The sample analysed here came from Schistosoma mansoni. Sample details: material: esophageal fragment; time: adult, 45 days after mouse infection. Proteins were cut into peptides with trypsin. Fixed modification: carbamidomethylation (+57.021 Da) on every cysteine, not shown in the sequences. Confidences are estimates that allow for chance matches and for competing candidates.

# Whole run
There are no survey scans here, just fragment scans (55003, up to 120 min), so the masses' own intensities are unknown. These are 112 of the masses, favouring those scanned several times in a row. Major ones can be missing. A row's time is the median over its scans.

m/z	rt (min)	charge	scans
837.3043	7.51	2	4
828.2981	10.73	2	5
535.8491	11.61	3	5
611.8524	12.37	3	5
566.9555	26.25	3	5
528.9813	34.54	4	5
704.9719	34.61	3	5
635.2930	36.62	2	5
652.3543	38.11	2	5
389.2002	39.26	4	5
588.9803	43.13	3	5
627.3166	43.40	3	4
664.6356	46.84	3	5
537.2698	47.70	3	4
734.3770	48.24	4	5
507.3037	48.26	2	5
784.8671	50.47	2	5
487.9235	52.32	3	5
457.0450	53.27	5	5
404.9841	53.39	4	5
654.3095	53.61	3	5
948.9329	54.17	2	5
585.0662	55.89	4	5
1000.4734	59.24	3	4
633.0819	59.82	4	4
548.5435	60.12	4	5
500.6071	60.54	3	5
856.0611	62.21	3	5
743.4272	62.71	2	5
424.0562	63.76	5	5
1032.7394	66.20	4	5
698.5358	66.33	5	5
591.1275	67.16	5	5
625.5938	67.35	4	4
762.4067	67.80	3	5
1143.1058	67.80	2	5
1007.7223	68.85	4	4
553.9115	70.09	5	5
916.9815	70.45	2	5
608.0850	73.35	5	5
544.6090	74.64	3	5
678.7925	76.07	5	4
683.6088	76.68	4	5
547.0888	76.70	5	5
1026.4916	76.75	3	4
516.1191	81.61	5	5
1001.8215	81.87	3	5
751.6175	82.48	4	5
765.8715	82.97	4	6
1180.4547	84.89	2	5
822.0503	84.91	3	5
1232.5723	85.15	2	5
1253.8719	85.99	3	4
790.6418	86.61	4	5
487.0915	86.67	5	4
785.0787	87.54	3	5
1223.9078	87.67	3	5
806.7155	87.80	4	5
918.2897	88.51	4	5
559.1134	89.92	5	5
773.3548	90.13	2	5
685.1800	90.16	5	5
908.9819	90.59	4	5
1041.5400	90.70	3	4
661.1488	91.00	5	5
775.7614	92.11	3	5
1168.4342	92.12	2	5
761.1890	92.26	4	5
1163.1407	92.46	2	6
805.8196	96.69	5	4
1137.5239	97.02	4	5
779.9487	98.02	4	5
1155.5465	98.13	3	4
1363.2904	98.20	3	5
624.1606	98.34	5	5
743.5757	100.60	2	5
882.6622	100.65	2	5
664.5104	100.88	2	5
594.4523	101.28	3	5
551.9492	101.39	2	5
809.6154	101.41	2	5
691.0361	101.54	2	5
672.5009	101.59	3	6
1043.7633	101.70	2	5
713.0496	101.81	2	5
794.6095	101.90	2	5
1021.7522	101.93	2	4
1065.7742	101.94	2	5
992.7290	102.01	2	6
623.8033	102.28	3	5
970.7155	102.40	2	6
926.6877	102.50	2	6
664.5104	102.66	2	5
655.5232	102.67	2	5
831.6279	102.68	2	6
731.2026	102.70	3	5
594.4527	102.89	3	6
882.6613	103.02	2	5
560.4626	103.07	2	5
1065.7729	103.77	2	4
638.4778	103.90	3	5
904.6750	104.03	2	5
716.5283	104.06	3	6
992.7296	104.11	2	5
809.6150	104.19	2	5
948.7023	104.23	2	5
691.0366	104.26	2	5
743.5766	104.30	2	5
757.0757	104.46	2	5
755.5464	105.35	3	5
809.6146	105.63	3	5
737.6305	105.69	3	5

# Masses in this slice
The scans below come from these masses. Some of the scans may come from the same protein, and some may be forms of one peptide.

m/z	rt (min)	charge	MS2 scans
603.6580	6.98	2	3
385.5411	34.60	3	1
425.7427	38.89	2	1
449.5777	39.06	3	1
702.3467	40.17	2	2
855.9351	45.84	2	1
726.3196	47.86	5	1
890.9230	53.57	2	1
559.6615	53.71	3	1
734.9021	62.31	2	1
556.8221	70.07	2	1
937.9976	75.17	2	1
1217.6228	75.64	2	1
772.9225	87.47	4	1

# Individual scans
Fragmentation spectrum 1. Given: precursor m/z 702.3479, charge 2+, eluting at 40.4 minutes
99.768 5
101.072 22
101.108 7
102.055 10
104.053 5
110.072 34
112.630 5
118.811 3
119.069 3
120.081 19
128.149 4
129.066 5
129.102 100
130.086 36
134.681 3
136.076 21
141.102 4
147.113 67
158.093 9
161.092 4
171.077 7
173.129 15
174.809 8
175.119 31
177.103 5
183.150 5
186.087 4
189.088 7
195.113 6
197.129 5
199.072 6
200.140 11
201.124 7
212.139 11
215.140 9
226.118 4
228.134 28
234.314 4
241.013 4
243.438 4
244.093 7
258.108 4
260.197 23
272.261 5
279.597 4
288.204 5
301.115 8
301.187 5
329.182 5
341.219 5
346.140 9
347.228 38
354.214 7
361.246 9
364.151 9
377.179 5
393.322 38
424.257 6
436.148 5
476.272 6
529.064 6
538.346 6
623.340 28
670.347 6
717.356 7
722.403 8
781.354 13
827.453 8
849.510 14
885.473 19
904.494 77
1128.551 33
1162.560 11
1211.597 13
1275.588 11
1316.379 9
Putative IDs:
- KM(+15.99)DQYVFESLK, almost certain
Assignments:
147.113,y1
260.197,y2
347.228,y3
476.272,y4
623.340,y5
722.403,y6
885.473,y7
1128.551,y9
1275.588,y10
781.354,b6
129.102,y1-H2O
130.086,y1-NH3
1211.597,y10-CH4SO
212.139,b2-CH4SO
717.356,b6-CH4SO
101.108,a1
670.347,parent-CH4SO^2+
346.140,int. FES-H2O
364.151,int. FES
101.072,immonium Q
102.055,immonium E
104.053,immonium M
120.081,immonium F
136.076,immonium Y

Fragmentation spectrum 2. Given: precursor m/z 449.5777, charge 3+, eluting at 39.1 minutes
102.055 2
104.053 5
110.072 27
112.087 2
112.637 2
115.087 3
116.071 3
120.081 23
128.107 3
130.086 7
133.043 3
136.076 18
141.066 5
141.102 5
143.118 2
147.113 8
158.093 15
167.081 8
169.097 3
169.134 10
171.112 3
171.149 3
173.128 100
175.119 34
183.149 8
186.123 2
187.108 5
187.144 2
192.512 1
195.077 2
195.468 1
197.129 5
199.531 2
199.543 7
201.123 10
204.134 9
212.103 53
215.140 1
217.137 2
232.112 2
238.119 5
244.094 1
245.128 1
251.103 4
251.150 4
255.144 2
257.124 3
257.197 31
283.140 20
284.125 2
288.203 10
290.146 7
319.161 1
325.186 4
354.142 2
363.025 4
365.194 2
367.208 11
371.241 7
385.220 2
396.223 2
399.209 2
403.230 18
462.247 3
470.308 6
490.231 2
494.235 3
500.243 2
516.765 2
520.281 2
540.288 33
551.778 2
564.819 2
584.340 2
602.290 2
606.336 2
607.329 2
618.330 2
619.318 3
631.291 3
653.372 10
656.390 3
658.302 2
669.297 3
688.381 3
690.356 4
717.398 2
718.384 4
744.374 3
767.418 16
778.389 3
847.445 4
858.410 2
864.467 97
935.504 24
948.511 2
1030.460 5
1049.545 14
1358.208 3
Putative IDs:
- SLPNAPNIHIDR, almost certain
Assignments:
175.119,y1
290.146,y2
403.230,y3
540.288,y4
653.372,y5
767.418,y6
864.467,y7
935.504,y8
1049.545,y9
201.123,b2
158.093,y1-NH3
385.220,y3-H2O
847.445,y7-NH3
516.765,y9-NH3^2+
173.128,a2
141.102,int. AP-CO
169.097,int. AP
212.103,int. PN
251.150,int. IH
283.140,int. PNA
325.186,int. LPN
365.194,int. NIH
396.223,int. LPNA
462.247,int. PNIH
494.235,int. PNAPN
690.356,int. PNIHID
110.072,immonium H
112.087,immonium R-NH3

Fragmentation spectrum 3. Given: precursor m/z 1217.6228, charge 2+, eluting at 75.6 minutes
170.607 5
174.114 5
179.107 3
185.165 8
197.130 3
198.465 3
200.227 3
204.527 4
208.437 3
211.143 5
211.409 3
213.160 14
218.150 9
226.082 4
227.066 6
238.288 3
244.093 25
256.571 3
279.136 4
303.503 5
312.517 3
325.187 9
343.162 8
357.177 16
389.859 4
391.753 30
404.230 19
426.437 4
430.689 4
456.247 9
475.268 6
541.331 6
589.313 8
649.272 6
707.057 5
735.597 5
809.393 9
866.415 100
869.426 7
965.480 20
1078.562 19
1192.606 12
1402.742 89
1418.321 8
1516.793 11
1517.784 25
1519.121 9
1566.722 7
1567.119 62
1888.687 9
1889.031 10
Putative IDs:
- IVQDLGYENPLNLVGGYNAWAK, almost certain
Assignments:
218.150,y2
404.230,y3
475.268,y4
589.313,y5
809.393,y7
866.415,y8
965.480,y9
1078.562,y10
1192.606,y11
1402.742,y13
1516.793,y14
213.160,b2
456.247,b4
185.165,a2
211.143,int. PL
244.093,int. QD
325.187,int. NPL
343.162,int. VQD
357.177,int. QDL

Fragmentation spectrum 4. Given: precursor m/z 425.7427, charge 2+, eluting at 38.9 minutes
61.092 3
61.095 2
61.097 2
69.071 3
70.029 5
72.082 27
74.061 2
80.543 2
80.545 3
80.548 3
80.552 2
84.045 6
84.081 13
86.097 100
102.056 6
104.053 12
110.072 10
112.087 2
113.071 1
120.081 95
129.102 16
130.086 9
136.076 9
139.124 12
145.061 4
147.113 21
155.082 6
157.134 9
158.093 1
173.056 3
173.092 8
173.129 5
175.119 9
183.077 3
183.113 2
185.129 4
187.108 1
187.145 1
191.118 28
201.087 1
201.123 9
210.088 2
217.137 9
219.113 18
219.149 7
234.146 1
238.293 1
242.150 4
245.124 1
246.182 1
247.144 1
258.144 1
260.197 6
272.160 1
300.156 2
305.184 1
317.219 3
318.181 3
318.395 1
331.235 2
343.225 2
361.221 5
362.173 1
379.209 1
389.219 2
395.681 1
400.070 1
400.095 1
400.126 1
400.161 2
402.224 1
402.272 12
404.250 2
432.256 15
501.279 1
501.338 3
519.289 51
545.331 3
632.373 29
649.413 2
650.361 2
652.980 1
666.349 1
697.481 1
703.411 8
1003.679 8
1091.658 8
Putative IDs:
- FALSAVSR, almost certain
Assignments:
175.119,y1
361.221,y3
432.256,y4
519.289,y5
632.373,y6
703.411,y7
219.113,b2
158.093,y1-NH3
245.124,y2-NH3
501.279,y5-H2O
191.118,a2
157.134,int. AL-CO
173.129,int. LS-CO
183.113,int. LS-H2O
185.129,int. AL
187.108,int. VS
201.123,int. LS
258.144,int. SAV
272.160,int. ALS
72.082,immonium V
86.097,immonium L/I
112.087,immonium R-NH3
120.081,immonium F

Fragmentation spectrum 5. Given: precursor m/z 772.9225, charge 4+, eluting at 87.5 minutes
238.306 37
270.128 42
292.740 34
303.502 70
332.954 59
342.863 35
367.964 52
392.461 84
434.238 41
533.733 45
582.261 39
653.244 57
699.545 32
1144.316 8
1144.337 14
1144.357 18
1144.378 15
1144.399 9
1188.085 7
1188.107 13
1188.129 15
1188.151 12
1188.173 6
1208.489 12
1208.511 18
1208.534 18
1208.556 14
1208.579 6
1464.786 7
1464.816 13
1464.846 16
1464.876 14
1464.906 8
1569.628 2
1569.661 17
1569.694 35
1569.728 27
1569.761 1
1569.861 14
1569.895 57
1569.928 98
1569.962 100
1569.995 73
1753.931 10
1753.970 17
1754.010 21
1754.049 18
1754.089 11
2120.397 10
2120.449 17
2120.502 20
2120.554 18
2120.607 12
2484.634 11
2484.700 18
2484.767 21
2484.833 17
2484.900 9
Putative IDs: none found

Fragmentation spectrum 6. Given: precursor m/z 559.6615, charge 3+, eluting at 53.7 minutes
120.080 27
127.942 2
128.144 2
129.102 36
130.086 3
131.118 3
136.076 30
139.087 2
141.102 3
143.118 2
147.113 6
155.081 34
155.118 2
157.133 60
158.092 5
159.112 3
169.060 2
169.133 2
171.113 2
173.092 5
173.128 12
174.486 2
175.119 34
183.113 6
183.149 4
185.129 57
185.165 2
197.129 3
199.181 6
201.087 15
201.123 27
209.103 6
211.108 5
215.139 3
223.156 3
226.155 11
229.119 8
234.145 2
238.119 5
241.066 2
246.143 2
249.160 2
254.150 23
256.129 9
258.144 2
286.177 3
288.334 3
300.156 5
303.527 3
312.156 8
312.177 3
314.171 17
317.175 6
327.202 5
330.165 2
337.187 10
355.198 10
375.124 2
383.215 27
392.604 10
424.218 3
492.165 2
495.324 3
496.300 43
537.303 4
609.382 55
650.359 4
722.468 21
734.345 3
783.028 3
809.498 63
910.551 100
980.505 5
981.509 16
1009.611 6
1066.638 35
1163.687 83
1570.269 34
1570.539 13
Putative IDs:
- LAEVTPGVTSLIIAHR, almost certain
Assignments:
175.119,y1
312.177,y2
383.215,y3
496.300,y4
609.382,y5
722.468,y6
809.498,y7
910.551,y8
1009.611,y9
1066.638,y10
1163.687,y11
185.129,b2
314.171,b3
158.092,y1-NH3
157.133,a2
286.177,a3
155.081,int. PG
173.092,int. AE-CO
173.128,int. VT-CO
183.113,int. VT-H2O
201.087,int. AE
201.123,int. VT
209.103,int. AH
211.108,int. EV-H2O
229.119,int. EV
238.119,int. TPG-H2O
254.150,int. PGV
256.129,int. TPG
258.144,int. GVT
300.156,int. AEV
312.156,int. EVT-H2O
330.165,int. EVT
355.198,int. VTPG

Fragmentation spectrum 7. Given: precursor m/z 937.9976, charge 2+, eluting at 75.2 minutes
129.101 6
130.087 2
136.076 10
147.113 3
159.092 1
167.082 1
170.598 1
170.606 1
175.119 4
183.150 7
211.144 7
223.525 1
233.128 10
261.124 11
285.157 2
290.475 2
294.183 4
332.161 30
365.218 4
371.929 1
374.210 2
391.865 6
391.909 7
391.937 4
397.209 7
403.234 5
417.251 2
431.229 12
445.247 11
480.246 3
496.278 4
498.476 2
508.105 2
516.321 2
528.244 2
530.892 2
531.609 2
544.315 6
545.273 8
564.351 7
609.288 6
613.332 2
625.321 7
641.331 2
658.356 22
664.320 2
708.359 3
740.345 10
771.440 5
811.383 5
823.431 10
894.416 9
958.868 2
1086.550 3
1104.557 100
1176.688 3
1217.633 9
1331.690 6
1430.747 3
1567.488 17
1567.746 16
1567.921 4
Putative IDs:
- IPYAVNIPLGEVEDAFK, almost certain
Assignments:
147.113,y1
294.183,y2
365.218,y3
480.246,y4
609.288,y5
708.359,y6
894.416,y8
1104.557,y10
1217.633,y11
1331.690,y12
1430.747,y13
211.144,b2
374.210,b3
445.247,b4
544.315,b5
658.356,b6
771.440,b7
129.101,y1-H2O
130.087,y1-NH3
1086.550,y10-H2O
641.331,b6-NH3
183.150,a2
417.251,a4
516.321,a5
233.128,int. PY-CO
261.124,int. PY
285.157,int. AVN
332.161,int. PYA
397.209,int. PLGE
431.229,int. PYAV
496.278,int. PLGEV
545.273,int. PYAVN
625.321,int. PLGEVE
136.076,immonium Y

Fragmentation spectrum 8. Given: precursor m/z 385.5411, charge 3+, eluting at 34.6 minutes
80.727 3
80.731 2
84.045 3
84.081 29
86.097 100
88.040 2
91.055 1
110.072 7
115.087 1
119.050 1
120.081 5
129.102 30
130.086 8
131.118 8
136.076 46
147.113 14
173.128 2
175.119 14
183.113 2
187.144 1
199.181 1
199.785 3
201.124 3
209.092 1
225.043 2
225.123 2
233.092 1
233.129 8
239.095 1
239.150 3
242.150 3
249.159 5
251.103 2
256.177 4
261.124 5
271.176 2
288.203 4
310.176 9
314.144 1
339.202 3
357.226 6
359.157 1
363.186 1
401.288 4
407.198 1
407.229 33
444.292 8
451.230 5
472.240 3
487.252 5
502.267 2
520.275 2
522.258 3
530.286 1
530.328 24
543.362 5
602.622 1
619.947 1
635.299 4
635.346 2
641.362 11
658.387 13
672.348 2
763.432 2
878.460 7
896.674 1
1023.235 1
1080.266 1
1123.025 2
Putative IDs:
- LYDKIDPYK, almost certain
Assignments:
147.113,y1
310.176,y2
407.229,y3
522.258,y4
635.346,y5
763.432,y6
878.460,y7
520.275,b4
129.102,y1-H2O
130.086,y1-NH3
502.267,b4-H2O
249.159,a2
233.129,int. PY-CO
261.124,int. PY
472.240,int. DKID
84.081,immonium K-NH3
86.097,immonium L/I
88.040,immonium D
136.076,immonium Y

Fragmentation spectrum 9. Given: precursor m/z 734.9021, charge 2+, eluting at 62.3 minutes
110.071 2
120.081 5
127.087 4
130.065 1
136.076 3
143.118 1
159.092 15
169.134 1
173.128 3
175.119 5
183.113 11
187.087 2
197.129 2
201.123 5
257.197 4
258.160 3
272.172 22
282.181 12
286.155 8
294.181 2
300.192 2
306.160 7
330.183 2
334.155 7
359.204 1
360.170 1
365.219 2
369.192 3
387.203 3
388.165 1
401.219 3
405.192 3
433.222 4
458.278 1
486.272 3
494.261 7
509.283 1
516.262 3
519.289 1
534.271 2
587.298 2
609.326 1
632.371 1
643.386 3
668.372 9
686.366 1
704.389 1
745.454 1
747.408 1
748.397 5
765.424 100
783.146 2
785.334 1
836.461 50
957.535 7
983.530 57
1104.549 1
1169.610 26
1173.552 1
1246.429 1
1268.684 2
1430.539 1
Putative IDs:
- VTVWFAPPVAEPR, almost certain
Assignments:
175.119,y1
272.172,y2
401.219,y3
668.372,y6
765.424,y7
836.461,y8
983.530,y9
1169.610,y10
1268.684,y11
201.123,b2
300.192,b3
486.272,b4
747.408,y7-H2O
748.397,y7-NH3
183.113,b2-H2O
282.181,b3-H2O
686.366,b6-H2O
173.128,a2
458.278,a4
169.134,int. PV-CO
197.129,int. PV
258.160,int. VW-CO
286.155,int. VW
294.181,int. PPV
306.160,int. WF-CO
334.155,int. WF
365.219,int. APPV
369.192,int. TVW-H2O
387.203,int. TVW
405.192,int. WFA
433.222,int. VWF
494.261,int. PPVAE
534.271,int. TVWF
120.081,immonium F
159.092,immonium W

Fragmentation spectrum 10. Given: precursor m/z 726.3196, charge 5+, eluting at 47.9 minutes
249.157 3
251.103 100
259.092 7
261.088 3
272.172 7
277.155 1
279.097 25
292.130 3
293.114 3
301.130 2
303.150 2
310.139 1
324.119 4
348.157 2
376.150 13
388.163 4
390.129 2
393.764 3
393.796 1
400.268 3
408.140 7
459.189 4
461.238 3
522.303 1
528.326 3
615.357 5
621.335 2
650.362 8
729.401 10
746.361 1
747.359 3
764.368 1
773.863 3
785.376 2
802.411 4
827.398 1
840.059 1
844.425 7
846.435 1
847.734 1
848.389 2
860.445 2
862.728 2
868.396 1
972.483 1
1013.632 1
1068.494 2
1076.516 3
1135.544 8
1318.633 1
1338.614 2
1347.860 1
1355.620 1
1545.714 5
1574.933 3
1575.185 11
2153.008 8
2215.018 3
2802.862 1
Putative IDs:
- DYEEPDYISYHGFYM(+15.99)RPPTDYQDNSQKPR, highly likely
Assignments:
272.172,y2
400.268,y3
528.326,y4
615.357,y5
729.401,y6
844.425,y7
972.483,y8
1135.544,y9
1545.714,y13
868.396,y21^3+
279.097,b2
408.140,b3
827.398,y7-NH3
764.368,y13-H2O^2+
261.088,b2-H2O
390.129,b3-H2O
251.103,a2
259.092,int. EE
277.155,int. YI
292.130,int. YQ
293.114,int. YE
301.130,int. YH
376.150,int. PDY
388.163,int. SYH

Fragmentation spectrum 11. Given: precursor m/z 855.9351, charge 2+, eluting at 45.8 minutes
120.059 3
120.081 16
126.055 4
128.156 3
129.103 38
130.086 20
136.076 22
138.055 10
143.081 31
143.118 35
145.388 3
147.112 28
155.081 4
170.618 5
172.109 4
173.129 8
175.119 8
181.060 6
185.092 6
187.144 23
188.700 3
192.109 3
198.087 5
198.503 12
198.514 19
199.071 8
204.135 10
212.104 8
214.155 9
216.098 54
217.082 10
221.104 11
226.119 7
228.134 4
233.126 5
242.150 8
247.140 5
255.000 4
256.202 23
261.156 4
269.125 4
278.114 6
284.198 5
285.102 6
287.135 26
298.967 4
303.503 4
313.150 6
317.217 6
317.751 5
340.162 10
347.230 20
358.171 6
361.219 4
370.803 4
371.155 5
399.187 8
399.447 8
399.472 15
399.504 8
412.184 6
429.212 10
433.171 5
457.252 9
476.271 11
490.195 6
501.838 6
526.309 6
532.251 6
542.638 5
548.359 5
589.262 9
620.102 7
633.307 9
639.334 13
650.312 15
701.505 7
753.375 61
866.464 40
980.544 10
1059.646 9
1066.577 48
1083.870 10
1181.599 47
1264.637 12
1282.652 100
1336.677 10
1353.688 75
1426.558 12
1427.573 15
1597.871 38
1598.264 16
Putative IDs:
- AASQATDSLINYETVK, almost certain
Assignments:
147.112,y1
347.230,y3
476.271,y4
639.334,y5
753.375,y6
866.464,y7
1066.577,y9
1181.599,y10
1282.652,y11
1353.688,y12
143.081,b2
358.171,b4
429.212,b5
129.103,y1-H2O
130.086,y1-NH3
1264.637,y11-H2O
1336.677,y12-NH3
212.104,b3-H2O
340.162,b4-H2O
412.184,b5-NH3
198.087,int. SQ-H2O
199.071,int. TD-H2O
216.098,int. SQ
217.082,int. TD
228.134,int. IN
269.125,int. ASQ-H2O
278.114,int. NY
287.135,int. ASQ
136.076,immonium Y

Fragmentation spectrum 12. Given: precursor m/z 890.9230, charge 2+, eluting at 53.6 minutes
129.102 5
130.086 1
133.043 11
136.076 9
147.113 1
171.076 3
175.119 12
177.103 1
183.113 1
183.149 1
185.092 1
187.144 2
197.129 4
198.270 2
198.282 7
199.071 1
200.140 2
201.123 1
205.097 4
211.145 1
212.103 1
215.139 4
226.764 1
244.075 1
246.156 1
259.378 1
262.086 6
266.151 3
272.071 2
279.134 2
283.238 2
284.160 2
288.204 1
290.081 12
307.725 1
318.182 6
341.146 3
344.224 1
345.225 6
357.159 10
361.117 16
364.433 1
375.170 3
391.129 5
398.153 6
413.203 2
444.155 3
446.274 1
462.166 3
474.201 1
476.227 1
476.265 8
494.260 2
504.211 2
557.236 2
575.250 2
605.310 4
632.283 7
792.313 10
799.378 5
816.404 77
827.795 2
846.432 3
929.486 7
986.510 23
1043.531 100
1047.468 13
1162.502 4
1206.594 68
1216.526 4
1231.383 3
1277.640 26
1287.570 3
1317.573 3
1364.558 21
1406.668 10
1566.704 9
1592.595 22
Putative IDs:
- LTCEAYGGLPNEMGLR, almost certain
Assignments:
175.119,y1
288.204,y2
345.225,y3
476.265,y4
605.310,y5
816.404,y7
929.486,y8
986.510,y9
1043.531,y10
1206.594,y11
1277.640,y12
1406.668,y13
1566.704,y14
215.139,b2
375.170,b3
504.211,b4
575.250,b5
799.378,y7-NH3
197.129,b2-H2O
357.159,b3-H2O
557.236,b5-H2O
1287.570,b12-H2O
187.144,a2
183.149,int. LP-CO
211.145,int. LP
212.103,int. PN
244.075,int. TC-H2O
262.086,int. TC
272.071,int. CE-H2O
290.081,int. CE
341.146,int. PNE
361.117,int. CEA
391.129,int. TCE
462.166,int. TCEA
133.043,immonium C(cam)
136.076,immonium Y
Likely co-fragmented peptide: GFLVSDDGVVCPECAR/2 at m/z 890.90, with b2 205.097, y2 246.156, b3 318.182, y5 632.283, y6 792.313, y9 1047.468, y10 1162.502, y12 1364.558

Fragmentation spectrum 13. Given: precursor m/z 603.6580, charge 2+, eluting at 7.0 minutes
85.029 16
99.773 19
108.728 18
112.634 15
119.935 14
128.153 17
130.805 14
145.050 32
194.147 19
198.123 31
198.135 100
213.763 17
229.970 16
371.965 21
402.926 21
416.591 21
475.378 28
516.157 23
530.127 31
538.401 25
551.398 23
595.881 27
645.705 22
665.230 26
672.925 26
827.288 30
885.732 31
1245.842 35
Putative IDs: none found

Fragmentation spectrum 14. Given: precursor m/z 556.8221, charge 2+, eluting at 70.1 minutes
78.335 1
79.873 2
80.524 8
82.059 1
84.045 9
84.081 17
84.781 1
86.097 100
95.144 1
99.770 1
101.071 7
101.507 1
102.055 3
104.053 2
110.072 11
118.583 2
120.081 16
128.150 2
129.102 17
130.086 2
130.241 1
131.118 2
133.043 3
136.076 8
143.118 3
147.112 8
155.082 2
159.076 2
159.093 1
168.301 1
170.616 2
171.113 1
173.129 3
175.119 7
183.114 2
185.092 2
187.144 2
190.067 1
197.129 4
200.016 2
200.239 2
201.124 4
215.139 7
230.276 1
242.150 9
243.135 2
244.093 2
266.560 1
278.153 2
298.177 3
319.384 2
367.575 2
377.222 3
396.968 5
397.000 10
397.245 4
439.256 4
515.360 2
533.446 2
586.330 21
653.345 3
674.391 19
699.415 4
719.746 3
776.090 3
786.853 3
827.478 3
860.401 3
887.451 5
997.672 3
Putative IDs:
- (-17.03)-QLITPSIVMK, about even
Assignments:
147.112,y1
278.153,y2
377.222,y3
674.391,y6
439.256,b4
129.102,y1-H2O
130.086,y1-NH3
84.045,a1
197.129,a2
298.177,int. PSI
397.245,int. PSIV
84.081,immonium K-NH3
86.097,immonium L/I
101.071,immonium Q
104.053,immonium M

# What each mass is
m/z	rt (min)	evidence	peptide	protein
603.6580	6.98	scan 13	unassigned	-
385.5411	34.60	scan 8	LYDKIDPYK	Acyl carrier protein (A0AA82N8I4)
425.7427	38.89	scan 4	FALSAVSR	Ig-like domain-containing protein (A0A3Q0KRS0)
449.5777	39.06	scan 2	SLPNAPNIHIDR	Iron-sulfur clusters transporter ABCB7, mitochondrial (G4VLR8)
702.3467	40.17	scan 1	KM(+15.99)DQYVFESLK	Prominin (Prom) protein, putative (A0A5K4EMM8)
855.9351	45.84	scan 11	AASQATDSLINYETVK	Iron-sulfur clusters transporter ABCB7, mitochondrial (G4VLR8)
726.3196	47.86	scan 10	DYEEPDYISYHGFYM(+15.99)RPPTDYQDNSQKPR	Prominin (Prom) protein, putative (A0A5K4EMM8)
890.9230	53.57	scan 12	LTCEAYGGLPNEMGLR	Ig-like domain-containing protein (A0A3Q0KRS0)
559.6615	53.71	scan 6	LAEVTPGVTSLIIAHR	Iron-sulfur clusters transporter ABCB7, mitochondrial (G4VLR8)
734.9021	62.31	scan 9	VTVWFAPPVAEPR	Ig-like domain-containing protein (A0A3Q0KRS0)
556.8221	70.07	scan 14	(-17.03)-QLITPSIVMK (only a guess)	Ig-like domain-containing protein (A0A3Q0KRS0), if the peptide is right
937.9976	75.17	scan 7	IPYAVNIPLGEVEDAFK	Rhodanese domain-containing protein (G4VPN9)
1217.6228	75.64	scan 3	IVQDLGYENPLNLVGGYNAWAK	Rhodanese domain-containing protein (G4VPN9)
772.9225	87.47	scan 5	unassigned	-

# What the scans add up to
- Scans 1 and 10: 2 peptides of Prominin (Prom) protein, putative (A0A5K4EMM8). These scans cover residues 518-528 and 817-845 of its 891 residues.
- Scans 2, 6 and 11: 3 peptides of Iron-sulfur clusters transporter ABCB7, mitochondrial (G4VLR8). These scans cover residues 299-314, 447-458 and 652-667 of its 745 residues.
- Scans 3 and 7: 2 peptides of Rhodanese domain-containing protein (G4VPN9). These scans cover residues 80-96 and 134-155 of its 160 residues.
- Scans 4, 9 and 12: 3 peptides of Ig-like domain-containing protein (A0A3Q0KRS0). These scans cover residues 617-632, 788-800 and 993-1000 of its 1191 residues. Scan 14 may belong here too.